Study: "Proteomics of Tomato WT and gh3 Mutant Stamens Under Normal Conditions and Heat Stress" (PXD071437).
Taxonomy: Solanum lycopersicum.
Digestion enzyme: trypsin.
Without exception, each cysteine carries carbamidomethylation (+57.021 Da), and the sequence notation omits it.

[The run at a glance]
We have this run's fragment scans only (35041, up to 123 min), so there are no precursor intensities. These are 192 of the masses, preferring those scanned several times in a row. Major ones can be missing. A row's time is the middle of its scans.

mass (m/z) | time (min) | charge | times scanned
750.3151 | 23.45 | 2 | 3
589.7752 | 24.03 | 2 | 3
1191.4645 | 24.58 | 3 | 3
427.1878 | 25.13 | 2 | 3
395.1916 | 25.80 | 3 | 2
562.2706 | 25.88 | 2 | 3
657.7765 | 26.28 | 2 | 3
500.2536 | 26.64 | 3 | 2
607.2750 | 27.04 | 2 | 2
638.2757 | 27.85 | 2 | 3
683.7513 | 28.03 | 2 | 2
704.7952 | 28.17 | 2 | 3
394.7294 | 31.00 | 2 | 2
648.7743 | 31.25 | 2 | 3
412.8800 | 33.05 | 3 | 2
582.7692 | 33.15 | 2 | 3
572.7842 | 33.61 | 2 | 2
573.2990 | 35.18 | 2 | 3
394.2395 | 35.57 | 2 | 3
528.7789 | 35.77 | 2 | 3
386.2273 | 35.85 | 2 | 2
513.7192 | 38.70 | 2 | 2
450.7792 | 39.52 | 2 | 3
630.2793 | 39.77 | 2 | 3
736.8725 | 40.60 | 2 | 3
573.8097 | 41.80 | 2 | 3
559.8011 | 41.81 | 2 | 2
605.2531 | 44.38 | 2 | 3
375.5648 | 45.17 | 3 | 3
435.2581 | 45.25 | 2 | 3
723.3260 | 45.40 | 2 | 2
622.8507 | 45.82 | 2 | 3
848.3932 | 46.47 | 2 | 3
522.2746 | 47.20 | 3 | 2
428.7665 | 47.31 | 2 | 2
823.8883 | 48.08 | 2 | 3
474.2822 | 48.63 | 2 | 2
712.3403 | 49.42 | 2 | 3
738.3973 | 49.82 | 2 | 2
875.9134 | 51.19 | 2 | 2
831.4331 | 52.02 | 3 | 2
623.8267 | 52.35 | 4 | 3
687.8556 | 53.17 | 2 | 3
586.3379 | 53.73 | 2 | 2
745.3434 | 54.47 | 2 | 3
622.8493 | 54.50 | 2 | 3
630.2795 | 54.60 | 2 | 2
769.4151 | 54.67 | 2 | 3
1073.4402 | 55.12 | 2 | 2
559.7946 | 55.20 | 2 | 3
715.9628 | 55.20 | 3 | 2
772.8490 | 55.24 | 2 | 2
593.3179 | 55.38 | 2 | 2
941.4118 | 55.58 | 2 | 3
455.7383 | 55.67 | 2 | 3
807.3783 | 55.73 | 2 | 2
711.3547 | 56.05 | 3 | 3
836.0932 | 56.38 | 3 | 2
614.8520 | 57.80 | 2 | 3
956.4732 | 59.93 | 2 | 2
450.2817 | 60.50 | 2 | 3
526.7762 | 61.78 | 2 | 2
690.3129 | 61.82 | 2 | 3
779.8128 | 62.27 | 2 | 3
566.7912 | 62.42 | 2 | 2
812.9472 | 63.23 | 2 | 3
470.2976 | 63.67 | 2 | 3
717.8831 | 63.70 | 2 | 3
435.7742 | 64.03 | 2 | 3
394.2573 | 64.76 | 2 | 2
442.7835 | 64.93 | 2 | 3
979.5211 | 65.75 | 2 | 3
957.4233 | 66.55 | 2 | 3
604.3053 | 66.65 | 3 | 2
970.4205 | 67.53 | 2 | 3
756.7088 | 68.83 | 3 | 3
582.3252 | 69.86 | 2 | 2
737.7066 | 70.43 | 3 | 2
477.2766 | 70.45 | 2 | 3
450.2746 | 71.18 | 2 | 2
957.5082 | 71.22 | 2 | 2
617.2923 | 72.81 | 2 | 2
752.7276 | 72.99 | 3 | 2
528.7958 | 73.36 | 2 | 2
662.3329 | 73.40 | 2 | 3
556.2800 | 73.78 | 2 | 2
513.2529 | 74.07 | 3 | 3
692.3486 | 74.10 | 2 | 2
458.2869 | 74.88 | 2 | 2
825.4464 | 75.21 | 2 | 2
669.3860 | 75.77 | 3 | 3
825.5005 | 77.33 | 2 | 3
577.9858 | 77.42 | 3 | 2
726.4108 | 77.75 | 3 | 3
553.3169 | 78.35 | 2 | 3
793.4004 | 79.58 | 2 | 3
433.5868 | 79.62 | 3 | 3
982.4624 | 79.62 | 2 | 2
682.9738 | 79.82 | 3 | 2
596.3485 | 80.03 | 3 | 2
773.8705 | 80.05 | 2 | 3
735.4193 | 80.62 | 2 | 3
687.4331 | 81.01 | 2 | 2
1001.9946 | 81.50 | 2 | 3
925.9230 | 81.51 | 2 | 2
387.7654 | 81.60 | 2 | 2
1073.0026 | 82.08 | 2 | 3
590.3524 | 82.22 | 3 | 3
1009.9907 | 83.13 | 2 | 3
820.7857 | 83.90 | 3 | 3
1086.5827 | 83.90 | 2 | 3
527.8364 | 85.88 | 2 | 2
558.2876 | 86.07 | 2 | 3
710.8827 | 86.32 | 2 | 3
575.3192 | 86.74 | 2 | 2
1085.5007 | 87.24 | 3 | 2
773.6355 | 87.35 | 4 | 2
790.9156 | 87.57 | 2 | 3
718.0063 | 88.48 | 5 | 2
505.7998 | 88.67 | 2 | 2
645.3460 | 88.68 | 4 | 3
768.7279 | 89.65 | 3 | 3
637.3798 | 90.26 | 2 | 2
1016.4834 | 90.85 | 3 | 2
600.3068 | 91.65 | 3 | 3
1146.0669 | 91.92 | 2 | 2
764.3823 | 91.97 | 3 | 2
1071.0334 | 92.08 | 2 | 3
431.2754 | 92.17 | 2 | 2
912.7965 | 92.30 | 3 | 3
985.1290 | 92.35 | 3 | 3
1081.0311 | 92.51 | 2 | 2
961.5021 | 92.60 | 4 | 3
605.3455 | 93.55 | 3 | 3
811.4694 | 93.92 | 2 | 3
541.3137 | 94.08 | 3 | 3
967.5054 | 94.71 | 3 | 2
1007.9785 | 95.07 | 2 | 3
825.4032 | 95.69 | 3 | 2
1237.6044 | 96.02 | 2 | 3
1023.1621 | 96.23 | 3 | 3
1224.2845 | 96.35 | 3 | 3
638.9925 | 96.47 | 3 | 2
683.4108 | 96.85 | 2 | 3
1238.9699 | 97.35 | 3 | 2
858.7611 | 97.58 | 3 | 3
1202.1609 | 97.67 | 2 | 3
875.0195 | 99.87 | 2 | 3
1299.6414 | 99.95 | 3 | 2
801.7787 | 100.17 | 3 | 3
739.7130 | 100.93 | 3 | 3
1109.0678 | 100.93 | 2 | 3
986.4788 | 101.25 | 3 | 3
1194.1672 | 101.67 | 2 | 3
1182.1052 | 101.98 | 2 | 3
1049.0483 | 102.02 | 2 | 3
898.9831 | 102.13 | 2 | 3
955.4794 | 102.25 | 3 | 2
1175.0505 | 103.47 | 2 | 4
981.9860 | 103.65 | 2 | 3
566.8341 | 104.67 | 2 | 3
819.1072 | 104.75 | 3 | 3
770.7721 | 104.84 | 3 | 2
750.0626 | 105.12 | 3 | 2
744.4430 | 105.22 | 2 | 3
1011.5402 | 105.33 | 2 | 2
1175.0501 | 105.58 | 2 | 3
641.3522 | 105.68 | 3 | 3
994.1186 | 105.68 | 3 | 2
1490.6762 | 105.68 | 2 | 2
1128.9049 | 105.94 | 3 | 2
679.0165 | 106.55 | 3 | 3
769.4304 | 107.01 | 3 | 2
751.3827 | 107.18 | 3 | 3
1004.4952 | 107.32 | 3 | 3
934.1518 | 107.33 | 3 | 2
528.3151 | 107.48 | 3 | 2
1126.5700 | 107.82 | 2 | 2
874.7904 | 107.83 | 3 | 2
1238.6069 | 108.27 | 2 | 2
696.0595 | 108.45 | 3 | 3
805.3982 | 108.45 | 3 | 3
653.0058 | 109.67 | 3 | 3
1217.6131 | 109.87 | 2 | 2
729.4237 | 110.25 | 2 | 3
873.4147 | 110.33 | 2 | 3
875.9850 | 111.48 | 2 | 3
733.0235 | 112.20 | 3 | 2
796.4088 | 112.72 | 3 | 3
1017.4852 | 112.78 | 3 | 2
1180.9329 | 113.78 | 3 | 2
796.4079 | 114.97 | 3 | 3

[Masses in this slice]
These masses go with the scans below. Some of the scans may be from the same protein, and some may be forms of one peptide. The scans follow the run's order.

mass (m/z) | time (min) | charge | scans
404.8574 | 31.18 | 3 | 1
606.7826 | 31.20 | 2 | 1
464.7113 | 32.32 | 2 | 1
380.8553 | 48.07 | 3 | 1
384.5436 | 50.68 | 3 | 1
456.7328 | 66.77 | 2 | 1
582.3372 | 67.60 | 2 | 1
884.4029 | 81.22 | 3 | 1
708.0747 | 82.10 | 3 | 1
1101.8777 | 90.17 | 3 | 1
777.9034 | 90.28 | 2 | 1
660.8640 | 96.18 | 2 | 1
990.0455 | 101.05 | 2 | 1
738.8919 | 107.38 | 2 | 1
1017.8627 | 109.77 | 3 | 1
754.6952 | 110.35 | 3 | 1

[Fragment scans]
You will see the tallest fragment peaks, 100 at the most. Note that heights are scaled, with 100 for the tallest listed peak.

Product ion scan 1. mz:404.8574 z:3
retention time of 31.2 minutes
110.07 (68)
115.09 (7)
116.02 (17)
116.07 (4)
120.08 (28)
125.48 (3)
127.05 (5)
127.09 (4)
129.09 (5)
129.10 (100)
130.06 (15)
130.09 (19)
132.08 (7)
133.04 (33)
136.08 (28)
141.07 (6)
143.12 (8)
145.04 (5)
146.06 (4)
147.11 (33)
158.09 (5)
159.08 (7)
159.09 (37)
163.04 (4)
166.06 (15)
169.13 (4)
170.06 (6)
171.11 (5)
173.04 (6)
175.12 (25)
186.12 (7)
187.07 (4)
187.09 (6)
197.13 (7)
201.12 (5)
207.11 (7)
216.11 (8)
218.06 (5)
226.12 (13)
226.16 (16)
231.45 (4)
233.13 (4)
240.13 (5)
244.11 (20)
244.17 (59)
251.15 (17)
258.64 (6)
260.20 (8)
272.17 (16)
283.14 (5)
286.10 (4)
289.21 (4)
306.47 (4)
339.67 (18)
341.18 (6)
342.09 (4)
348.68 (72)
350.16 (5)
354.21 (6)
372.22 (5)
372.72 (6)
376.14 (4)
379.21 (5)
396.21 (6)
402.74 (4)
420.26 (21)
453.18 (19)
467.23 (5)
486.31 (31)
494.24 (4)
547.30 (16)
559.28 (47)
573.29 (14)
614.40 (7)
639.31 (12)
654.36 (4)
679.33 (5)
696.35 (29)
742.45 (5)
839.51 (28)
Candidates, best first:
1. CGWIHSNNPK, probability 0.99
From: Peptidase A1 domain-containing protein (LOC101259161, A0A3Q7HVV9)
Annotated peaks: 110.07 is imm(H), 129.10 is y1-H2O, 130.09 is y1-NH3, 133.04 is a1, 147.11 is y1, 159.09 is imm(W), 218.06 is b2, 226.16 is y2-H2O, 244.17 is y2, 339.67 is y6-H2O++, 341.18 is y3-NH3, 348.68 is y6++, 376.14 is a3, 396.21 is y7-H2O++, 453.18 is int. HSNN, 559.28 is y5, 696.35 is y6

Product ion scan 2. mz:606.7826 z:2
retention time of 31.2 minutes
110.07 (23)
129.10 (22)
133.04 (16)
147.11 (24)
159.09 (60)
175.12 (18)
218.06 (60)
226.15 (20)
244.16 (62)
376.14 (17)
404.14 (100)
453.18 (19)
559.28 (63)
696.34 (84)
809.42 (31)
Same neutral mass as scan 1, in a different charge state and at about the same time. Recurring here: scan 1's b2, y1, y2, y5 and y6.
Candidates, best first:
1. CGWIHSNNPK, probability 0.99
From: Peptidase A1 domain-containing protein (LOC101259161, A0A3Q7HVV9)
Annotated peaks: 110.07 is imm(H), 129.10 is y1-H2O, 133.04 is a1, 147.11 is y1, 159.09 is imm(W), 218.06 is b2, 226.15 is y2-H2O, 244.16 is y2, 376.14 is a3, 404.14 is b3, 453.18 is int. HSNN, 559.28 is y5, 696.34 is y6, 809.42 is y7

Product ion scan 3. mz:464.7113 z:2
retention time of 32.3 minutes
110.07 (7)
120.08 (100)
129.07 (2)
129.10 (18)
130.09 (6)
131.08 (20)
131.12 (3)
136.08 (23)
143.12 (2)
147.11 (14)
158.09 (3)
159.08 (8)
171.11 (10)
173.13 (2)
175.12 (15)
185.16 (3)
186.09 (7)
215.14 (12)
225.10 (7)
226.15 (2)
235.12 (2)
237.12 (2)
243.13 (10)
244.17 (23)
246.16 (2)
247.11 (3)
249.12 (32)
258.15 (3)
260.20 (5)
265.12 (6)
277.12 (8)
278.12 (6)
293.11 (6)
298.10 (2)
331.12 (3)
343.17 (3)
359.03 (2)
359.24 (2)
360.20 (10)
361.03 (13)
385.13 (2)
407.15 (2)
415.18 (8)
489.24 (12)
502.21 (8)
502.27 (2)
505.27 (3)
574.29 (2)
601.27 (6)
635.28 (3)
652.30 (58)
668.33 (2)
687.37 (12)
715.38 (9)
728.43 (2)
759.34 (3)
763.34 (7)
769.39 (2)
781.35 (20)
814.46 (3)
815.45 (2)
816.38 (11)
Candidates, best first:
1. FEYENAR, probability 0.99
From: Phosphatidic acid phosphatase type 2/haloperoxidase domain-containing protein (LOC101252919, A0A3Q7HVV8)
Annotated peaks: 120.08 is imm(F), 136.08 is imm(Y), 158.09 is y1-NH3, 175.12 is y1, 246.16 is y2, 249.12 is a2, 265.12 is int. EY-CO, 277.12 is b2, 293.11 is int. EY, 343.17 is y3-NH3, 360.20 is y3, 407.15 is int. YEN, 489.24 is y4, 635.28 is y5-NH3, 652.30 is y5, 763.34 is y6-H2O, 781.35 is y6
Likely co-fragmented peptide: IGSAVSHCV, charge 2, m/z 465.23; its peaks: 171.11 is b2, 258.15 is b3, 278.12 is y2, 415.18 is y3, 502.21 is y4, 601.27 is y5, 759.34 is y7

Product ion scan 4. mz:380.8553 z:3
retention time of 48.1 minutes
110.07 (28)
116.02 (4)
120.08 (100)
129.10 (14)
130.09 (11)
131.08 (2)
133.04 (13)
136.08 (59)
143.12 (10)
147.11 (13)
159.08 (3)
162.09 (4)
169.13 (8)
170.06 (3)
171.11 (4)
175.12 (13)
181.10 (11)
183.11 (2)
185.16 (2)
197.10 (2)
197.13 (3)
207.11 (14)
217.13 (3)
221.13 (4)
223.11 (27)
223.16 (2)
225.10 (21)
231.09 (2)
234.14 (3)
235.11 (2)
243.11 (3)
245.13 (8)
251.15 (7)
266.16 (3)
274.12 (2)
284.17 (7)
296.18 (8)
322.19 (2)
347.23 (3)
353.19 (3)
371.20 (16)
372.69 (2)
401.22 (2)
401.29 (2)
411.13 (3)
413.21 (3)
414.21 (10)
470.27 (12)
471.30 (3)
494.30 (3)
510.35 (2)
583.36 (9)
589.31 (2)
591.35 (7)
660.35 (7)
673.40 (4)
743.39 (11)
Candidates, best first:
1. FSYCLVSHK, probability 0.99
From: Peptidase A1 domain-containing protein (LOC101259161, A0A3Q7HVV9)
Annotated peaks: 110.07 is imm(H), 120.08 is imm(F), 129.10 is y1-H2O, 130.09 is y1-NH3, 133.04 is imm(C(cam)), 136.08 is imm(Y), 147.11 is y1, 197.10 is int. SH-CO, 207.11 is a2, 225.10 is int. SH, 235.11 is b2, 266.16 is y2-H2O, 274.12 is int. CL, 284.17 is y2, 353.19 is y3-H2O, 371.20 is y3, 411.13 is int. SYC, 470.27 is y4, 583.36 is y5, 743.39 is y6

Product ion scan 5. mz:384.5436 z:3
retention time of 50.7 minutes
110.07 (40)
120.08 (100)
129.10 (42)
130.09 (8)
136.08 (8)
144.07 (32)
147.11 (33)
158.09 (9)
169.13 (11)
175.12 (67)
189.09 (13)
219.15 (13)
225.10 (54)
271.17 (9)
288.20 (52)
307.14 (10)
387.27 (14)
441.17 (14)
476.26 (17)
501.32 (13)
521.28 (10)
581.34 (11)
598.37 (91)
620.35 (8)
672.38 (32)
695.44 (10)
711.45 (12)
Candidates, best first:
1. DTSHIPNVLR, probability 0.99
From: Phosphatidic acid phosphatase type 2/haloperoxidase domain-containing protein (LOC101252919, A0A3Q7HVV8)
Annotated peaks: 110.07 is imm(H), 158.09 is y1-NH3, 175.12 is y1, 189.09 is a2, 225.10 is int. SH, 271.17 is y2-NH3, 288.20 is y2, 387.27 is y3, 441.17 is b4, 501.32 is y4, 581.34 is y5-NH3, 598.37 is y5, 711.45 is y6

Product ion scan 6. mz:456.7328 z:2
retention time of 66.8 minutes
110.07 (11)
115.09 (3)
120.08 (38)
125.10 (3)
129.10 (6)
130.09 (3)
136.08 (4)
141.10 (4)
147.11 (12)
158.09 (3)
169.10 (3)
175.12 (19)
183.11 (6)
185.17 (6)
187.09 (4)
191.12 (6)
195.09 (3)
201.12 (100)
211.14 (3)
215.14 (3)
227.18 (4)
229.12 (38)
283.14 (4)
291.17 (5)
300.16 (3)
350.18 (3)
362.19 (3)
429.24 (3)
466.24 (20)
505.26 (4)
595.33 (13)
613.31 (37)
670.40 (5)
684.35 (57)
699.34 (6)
Candidates, best first:
1. DLAFSGFR, probability 0.98
From: NEDD8-activating enzyme E1 catalytic subunit (LOC101252115, A0A3Q7EHK7)
Annotated peaks: 120.08 is imm(F), 158.09 is y1-NH3, 175.12 is y1, 201.12 is a2, 229.12 is b2, 300.16 is b3, 362.19 is y3-NH3, 466.24 is y4, 613.31 is y5, 684.35 is y6

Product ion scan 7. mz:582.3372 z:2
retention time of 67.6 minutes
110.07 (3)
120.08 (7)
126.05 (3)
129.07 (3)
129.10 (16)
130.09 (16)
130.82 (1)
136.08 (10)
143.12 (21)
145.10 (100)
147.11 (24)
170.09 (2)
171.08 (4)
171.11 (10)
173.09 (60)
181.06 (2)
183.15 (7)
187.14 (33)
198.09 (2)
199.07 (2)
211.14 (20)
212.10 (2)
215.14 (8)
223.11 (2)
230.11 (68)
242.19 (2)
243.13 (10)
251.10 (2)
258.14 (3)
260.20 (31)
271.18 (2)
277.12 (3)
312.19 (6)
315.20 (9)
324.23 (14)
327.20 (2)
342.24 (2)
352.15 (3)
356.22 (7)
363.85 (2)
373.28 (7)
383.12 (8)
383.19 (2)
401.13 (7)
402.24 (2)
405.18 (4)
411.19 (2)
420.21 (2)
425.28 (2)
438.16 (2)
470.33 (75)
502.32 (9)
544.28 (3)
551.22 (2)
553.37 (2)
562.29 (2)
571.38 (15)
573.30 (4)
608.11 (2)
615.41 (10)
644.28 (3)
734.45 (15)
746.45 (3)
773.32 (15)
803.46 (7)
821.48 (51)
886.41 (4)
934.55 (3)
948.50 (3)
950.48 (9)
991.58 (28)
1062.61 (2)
Candidates, best first:
1. TAGLSYTPLLK, probability 0.99
From: Peptidase A1 domain-containing protein (LOC101259161, A0A3Q7HVV9)
Annotated peaks: 129.07 is int. AG, 129.10 is y1-H2O, 130.09 is y1-NH3, 136.08 is imm(Y), 143.12 is int. GL-CO, 145.10 is a2, 147.11 is y1, 171.11 is int. GL, 173.09 is b2, 183.15 is int. PL-CO, 211.14 is int. PL, 212.10 is b3-H2O, 223.11 is int. SY-CO, 230.11 is b3, 242.19 is y2-H2O, 251.10 is int. SY, 258.14 is int. GLS, 260.20 is y2, 312.19 is int. TPL, 324.23 is int. PLL, 352.15 is int. SYT, 373.28 is y3, 402.24 is y7-H2O++, 425.28 is int. TPLL, 470.33 is y4, 553.37 is y5-H2O, 571.38 is y5, 734.45 is y6, 803.46 is y7-H2O, 821.48 is y7, 934.55 is y8, 991.58 is y9

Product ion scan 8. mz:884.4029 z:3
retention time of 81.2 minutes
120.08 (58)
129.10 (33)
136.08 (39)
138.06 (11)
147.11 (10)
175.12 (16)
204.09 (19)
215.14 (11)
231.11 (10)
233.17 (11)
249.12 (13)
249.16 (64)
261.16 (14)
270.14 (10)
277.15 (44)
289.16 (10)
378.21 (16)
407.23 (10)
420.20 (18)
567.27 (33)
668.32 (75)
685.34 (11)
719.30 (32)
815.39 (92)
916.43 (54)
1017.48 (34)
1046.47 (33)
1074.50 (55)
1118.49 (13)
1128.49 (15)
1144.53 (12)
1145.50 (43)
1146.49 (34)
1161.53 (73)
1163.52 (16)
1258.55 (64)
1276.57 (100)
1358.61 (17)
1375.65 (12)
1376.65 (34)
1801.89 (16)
Candidates, best first:
1. YLTPDSNGNGGSIVDSGTTFTFMNR, probability 0.99
From: Peptidase A1 domain-containing protein (LOC101259161, A0A3Q7HVV9)
Annotated peaks: 120.08 is imm(F), 136.08 is imm(Y), 175.12 is y1, 215.14 is int. LT, 231.11 is int. TF-H2O, 249.12 is int. TF, 249.16 is a2, 277.15 is b2, 289.16 is y2, 378.21 is b3, 420.20 is y3, 567.27 is y4, 668.32 is y5, 815.39 is y6, 916.43 is y7, 1017.48 is y8, 1074.50 is y9, 1128.49 is y22-H2O++, 1144.53 is y10-NH3, 1145.50 is b12-H2O, 1146.49 is b12-NH3, 1161.53 is y10, 1258.55 is b13-H2O, 1276.57 is b13, 1358.61 is b14-NH3, 1375.65 is b14

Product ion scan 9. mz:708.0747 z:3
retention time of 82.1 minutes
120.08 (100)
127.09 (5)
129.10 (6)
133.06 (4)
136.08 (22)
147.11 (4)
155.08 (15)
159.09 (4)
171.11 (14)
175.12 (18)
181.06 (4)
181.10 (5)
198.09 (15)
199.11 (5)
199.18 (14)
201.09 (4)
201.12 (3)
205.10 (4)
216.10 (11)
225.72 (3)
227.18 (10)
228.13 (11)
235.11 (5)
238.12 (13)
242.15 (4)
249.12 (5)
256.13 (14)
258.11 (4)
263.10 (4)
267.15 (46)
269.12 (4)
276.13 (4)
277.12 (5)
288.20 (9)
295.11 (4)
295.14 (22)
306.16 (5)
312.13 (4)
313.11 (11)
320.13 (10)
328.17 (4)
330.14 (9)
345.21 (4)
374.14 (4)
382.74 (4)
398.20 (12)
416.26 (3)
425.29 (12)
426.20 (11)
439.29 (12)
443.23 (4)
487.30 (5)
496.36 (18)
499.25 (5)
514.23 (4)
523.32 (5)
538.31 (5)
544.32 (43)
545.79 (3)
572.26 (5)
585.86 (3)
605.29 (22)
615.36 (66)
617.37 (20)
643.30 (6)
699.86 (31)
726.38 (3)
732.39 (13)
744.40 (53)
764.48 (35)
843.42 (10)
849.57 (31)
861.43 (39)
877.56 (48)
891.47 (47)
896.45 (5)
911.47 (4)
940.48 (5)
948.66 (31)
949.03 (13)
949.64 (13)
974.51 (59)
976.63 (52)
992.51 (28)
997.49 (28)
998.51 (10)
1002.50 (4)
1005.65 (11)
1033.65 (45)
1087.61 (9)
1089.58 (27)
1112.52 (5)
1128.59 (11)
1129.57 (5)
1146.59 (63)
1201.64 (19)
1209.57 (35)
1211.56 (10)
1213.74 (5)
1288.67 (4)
Candidates, best first:
1. LLLRPGNLVGPTFEAGAQLR, probability 0.99
From: NEDD8-activating enzyme E1 catalytic subunit (LOC101252115, A0A3Q7EHK7)
Annotated peaks: 120.08 is imm(F), 127.09 is int. PG-CO, 155.08 is int. PG, 171.11 is int. PT-CO, 175.12 is y1, 181.10 is int. PT-H2O, 199.11 is int. PT, 199.18 is a2, 201.09 is int. EA, 227.18 is b2, 228.13 is int. NL, 238.12 is int. GPT-H2O, 242.15 is int. QL, 249.12 is int. TF, 256.13 is int. GPT, 258.11 is int. EAG, 277.12 is int. FE, 288.20 is y2, 382.74 is b7++, 416.26 is y3, 439.29 is b8++, 487.30 is y4, 496.36 is b4, 544.32 is y5, 615.36 is y6, 726.38 is y7-H2O, 744.40 is y7, 764.48 is b7, 849.57 is a8, 877.56 is b8, 891.47 is y8, 974.51 is y9-H2O, 976.63 is b9, 992.51 is y9, 1033.65 is b10, 1089.58 is y10, 1128.59 is y11-H2O, 1129.57 is y11-NH3, 1146.59 is y11, 1213.74 is b12-H2O
Likely co-fragmented peptide: FFVDFGAEPDGPSLAHEMR, charge 3, m/z 708.00; its peaks: 295.14 is b2, 306.16 is y2, 572.26 is y4, 643.30 is y5, 843.42 is y7, 997.49 is y9, 1112.52 is y10, 1209.57 is y11

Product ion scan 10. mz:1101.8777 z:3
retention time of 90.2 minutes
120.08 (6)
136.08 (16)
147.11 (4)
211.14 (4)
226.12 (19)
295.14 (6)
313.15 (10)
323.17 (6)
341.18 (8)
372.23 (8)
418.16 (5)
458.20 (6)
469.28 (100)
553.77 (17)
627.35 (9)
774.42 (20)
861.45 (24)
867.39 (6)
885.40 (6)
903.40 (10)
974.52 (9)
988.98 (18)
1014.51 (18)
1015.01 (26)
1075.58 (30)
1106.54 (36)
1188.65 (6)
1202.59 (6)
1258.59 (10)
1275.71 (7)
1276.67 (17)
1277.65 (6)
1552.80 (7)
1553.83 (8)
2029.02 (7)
Candidates, best first:
1. SQDSPVSTTPLYPQSYGGYSITLSFGTPPQK, probability 0.90
From: Peptidase A1 domain-containing protein (LOC101259161, A0A3Q7HVV9)
Annotated peaks: 120.08 is imm(F), 136.08 is imm(Y), 147.11 is y1, 211.14 is int. PL, 226.12 is int. PQ, 295.14 is int. PQS-H2O, 313.15 is int. PQS, 323.17 is int. PPQ, 372.23 is y3, 418.16 is b4, 469.28 is y4, 627.35 is y6, 774.42 is y7, 861.45 is y8, 885.40 is b9-H2O, 903.40 is b9, 974.52 is y9, 1014.51 is y19++, 1015.01 is y19++ M+1, 1075.58 is y10, 1188.65 is y11, 1258.59 is b12-H2O, 1275.71 is y12, 1552.80 is y15

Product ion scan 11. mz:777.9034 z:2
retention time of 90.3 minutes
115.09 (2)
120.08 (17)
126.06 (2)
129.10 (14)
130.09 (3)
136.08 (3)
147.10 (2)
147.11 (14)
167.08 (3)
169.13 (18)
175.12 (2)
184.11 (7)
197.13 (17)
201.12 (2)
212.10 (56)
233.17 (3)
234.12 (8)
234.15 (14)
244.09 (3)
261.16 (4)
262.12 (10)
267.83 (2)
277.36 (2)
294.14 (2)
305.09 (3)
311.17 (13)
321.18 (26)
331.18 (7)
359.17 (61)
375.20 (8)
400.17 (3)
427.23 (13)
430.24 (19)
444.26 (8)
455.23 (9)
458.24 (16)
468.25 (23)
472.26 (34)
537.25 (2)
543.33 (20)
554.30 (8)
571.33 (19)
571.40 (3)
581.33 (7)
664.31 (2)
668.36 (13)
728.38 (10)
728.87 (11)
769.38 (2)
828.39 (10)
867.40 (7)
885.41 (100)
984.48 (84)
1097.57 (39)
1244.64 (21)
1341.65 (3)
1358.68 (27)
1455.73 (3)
Candidates, best first:
1. VPNFLVGCSLFSSK, probability 0.99
From: Peptidase A1 domain-containing protein (LOC101259161, A0A3Q7HVV9)
Annotated peaks: 120.08 is imm(F), 129.10 is y1-H2O, 130.09 is y1-NH3, 147.11 is y1, 169.13 is a2, 184.11 is int. PN-CO, 197.13 is b2, 201.12 is int. SL, 212.10 is int. PN, 233.17 is int. FL-CO, 234.12 is int. NF-CO, 234.15 is y2, 261.16 is int. FL, 262.12 is int. NF, 294.14 is b3-NH3, 305.09 is int. GCS, 311.17 is b3, 321.18 is y3, 359.17 is int. PNF, 375.20 is int. NFL, 430.24 is a4, 458.24 is b4, 468.25 is y4, 472.26 is int. PNFL, 543.33 is a5, 554.30 is b5-NH3, 571.33 is b5, 581.33 is y5, 668.36 is y6, 828.39 is y7, 867.40 is y8-H2O, 885.41 is y8, 984.48 is y9, 1097.57 is y10, 1244.64 is y11, 1341.65 is y12-NH3, 1358.68 is y12, 1455.73 is y13

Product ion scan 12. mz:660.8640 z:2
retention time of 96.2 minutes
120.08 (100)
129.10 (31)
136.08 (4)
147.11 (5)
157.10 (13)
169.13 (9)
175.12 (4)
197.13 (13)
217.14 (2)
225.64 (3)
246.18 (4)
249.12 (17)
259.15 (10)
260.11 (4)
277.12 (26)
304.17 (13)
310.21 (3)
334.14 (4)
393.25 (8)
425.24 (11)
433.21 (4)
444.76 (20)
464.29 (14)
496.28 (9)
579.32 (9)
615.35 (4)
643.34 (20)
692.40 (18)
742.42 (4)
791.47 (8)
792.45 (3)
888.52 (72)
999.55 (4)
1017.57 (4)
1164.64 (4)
Candidates, best first:
1. GVFEPVLDAFVK, probability 0.99
From: Peptidase A1 domain-containing protein (LOC101259161, A0A3Q7HVV9)
Annotated peaks: 120.08 is imm(F), 129.10 is a2, 147.11 is y1, 157.10 is b2, 169.13 is int. PV-CO, 197.13 is int. PV, 246.18 is y2, 249.12 is int. FE-CO, 277.12 is int. FE, 304.17 is b3, 310.21 is int. PVL, 334.14 is int. DAF, 393.25 is y3, 425.24 is int. PVLD, 433.21 is b4, 444.76 is y8++, 464.29 is y4, 496.28 is int. PVLDA, 579.32 is y5, 643.34 is int. PVLDAF, 692.40 is y6, 742.42 is b7, 791.47 is y7, 888.52 is y8, 999.55 is y9-H2O, 1017.57 is y9, 1164.64 is y10

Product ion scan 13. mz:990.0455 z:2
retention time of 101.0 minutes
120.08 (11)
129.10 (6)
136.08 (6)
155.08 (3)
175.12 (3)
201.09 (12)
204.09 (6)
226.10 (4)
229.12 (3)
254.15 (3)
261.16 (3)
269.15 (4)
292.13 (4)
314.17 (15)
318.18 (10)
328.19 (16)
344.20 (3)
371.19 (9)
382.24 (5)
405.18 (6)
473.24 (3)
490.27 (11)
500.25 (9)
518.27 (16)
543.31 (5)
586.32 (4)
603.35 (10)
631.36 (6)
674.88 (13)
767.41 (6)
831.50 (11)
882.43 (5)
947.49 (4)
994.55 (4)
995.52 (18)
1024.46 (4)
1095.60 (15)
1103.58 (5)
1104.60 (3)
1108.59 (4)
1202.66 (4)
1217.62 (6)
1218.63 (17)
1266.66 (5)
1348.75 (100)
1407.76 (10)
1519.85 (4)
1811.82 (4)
Candidates, best first:
1. AELFGIPGVTYSLTQGVVK, probability 0.90
From: NEDD8-activating enzyme E1 catalytic subunit (LOC101252115, A0A3Q7EHK7)
Annotated peaks: 120.08 is imm(F), 129.10 is y1-H2O, 136.08 is imm(Y), 155.08 is int. PG, 201.09 is b2, 254.15 is int. PGV, 261.16 is int. LF, 314.17 is b3, 318.18 is int. LFG, 490.27 is a5, 500.25 is b5-H2O, 518.27 is b5, 674.88 is y13++, 767.41 is b8-H2O, 831.50 is y8, 994.55 is y9, 1095.60 is y10, 1217.62 is b12-H2O, 1348.75 is y13

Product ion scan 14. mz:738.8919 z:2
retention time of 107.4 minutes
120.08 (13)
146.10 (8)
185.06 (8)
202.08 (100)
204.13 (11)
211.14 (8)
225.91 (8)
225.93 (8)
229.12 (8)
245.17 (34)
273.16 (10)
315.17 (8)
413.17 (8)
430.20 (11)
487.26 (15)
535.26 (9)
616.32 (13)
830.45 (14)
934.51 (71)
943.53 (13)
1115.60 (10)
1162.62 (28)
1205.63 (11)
Candidates, best first:
1. SNLDLPLFELMGK, probability 0.90
From: NEDD8-activating enzyme E1 catalytic subunit (LOC101252115, A0A3Q7EHK7)
Annotated peaks: 120.08 is imm(F), 185.06 is b2-NH3, 202.08 is b2, 204.13 is y2, 211.14 is int. LP, 229.12 is int. LD, 315.17 is b3, 413.17 is b4-NH3, 430.20 is b4, 487.26 is int. PLFE, 934.51 is y8, 1162.62 is y10

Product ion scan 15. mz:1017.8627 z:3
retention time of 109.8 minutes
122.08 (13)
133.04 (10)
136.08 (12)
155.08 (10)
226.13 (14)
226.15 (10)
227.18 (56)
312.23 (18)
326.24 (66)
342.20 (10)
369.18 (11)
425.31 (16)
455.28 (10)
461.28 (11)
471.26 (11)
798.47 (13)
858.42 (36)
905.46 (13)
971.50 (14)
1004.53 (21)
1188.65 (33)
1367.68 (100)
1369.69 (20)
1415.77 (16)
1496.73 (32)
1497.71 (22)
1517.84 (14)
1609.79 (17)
Candidates, best first:
1. QVCPPYIILYGSGSTGGLALVDTLDLSNK, probability 0.90
From: Peptidase A1 domain-containing protein (LOC101259161, A0A3Q7HVV9)
Annotated peaks: 133.04 is imm(C(cam)), 136.08 is imm(Y), 342.20 is int. LDL, 461.28 is y4, 471.26 is int. PPYI, 858.42 is b7, 905.46 is y8, 971.50 is b8, 1004.53 is y9, 1188.65 is y11, 1415.77 is y14

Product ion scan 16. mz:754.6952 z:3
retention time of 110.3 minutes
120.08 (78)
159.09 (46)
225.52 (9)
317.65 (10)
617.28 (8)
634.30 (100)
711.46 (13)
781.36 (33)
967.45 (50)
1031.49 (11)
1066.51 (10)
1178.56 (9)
Candidates, best first:
1. IPFIMDTGSSFVWFPCTTR, probability 0.60
From: Peptidase A1 domain-containing protein (LOC101259161, A0A3Q7HVV9), if the peptide is right
Annotated peaks: 120.08 is imm(F), 159.09 is imm(W), 317.65 is y5++, 634.30 is y5, 781.36 is y6, 967.45 is y7, 1031.49 is b10-H2O, 1066.51 is y8, 1178.56 is b11-H2O

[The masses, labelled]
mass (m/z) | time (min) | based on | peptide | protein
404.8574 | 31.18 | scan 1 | CGWIHSNNPK | Peptidase A1 domain-containing protein (A0A3Q7HVV9)
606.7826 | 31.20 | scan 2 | CGWIHSNNPK | Peptidase A1 domain-containing protein (A0A3Q7HVV9)
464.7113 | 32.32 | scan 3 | FEYENAR | Phosphatidic acid phosphatase type 2/haloperoxidase domain-containing protein (A0A3Q7HVV8)
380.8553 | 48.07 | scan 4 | FSYCLVSHK | Peptidase A1 domain-containing protein (A0A3Q7HVV9)
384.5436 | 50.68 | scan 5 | DTSHIPNVLR | Phosphatidic acid phosphatase type 2/haloperoxidase domain-containing protein (A0A3Q7HVV8)
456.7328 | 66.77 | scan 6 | DLAFSGFR | NEDD8-activating enzyme E1 catalytic subunit (A0A3Q7EHK7)
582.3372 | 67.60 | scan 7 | TAGLSYTPLLK | Peptidase A1 domain-containing protein (A0A3Q7HVV9)
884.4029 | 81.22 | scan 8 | YLTPDSNGNGGSIVDSGTTFTFMNR | Peptidase A1 domain-containing protein (A0A3Q7HVV9)
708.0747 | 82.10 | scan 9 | LLLRPGNLVGPTFEAGAQLR | NEDD8-activating enzyme E1 catalytic subunit (A0A3Q7EHK7)
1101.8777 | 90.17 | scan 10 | SQDSPVSTTPLYPQSYGGYSITLSFGTPPQK | Peptidase A1 domain-containing protein (A0A3Q7HVV9)
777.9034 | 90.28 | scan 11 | VPNFLVGCSLFSSK | Peptidase A1 domain-containing protein (A0A3Q7HVV9)
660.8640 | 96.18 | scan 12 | GVFEPVLDAFVK | Peptidase A1 domain-containing protein (A0A3Q7HVV9)
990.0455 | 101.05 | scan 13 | AELFGIPGVTYSLTQGVVK | NEDD8-activating enzyme E1 catalytic subunit (A0A3Q7EHK7)
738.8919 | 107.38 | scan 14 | SNLDLPLFELMGK | NEDD8-activating enzyme E1 catalytic subunit (A0A3Q7EHK7)
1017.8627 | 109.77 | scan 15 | QVCPPYIILYGSGSTGGLALVDTLDLSNK | Peptidase A1 domain-containing protein (A0A3Q7HVV9)
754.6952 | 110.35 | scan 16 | IPFIMDTGSSFVWFPCTTR (uncertain) | Peptidase A1 domain-containing protein (A0A3Q7HVV9), if the peptide is right

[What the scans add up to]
- Scans 1, 2, 4, 7, 8, 10, 11, 12 and 15: 8 peptides of Peptidase A1 domain-containing protein (LOC101259161, A0A3Q7HVV9). These scans cover residues 66-96, 152-161, 175-203, 205-218, 242-250, 271-281 and 315-351 of its 461 residues. Scan 16 may belong here too.
- Scans 3 and 5: 2 peptides of Phosphatidic acid phosphatase type 2/haloperoxidase domain-containing protein (LOC101252919, A0A3Q7HVV8). These scans cover residues 195-211 of its 223 residues.
- Scans 6, 9, 13 and 14: 4 peptides of NEDD8-activating enzyme E1 catalytic subunit (LOC101252115, A0A3Q7EHK7). These scans cover residues 16-35, 59-66, 259-277 and 392-404 of its 448 residues.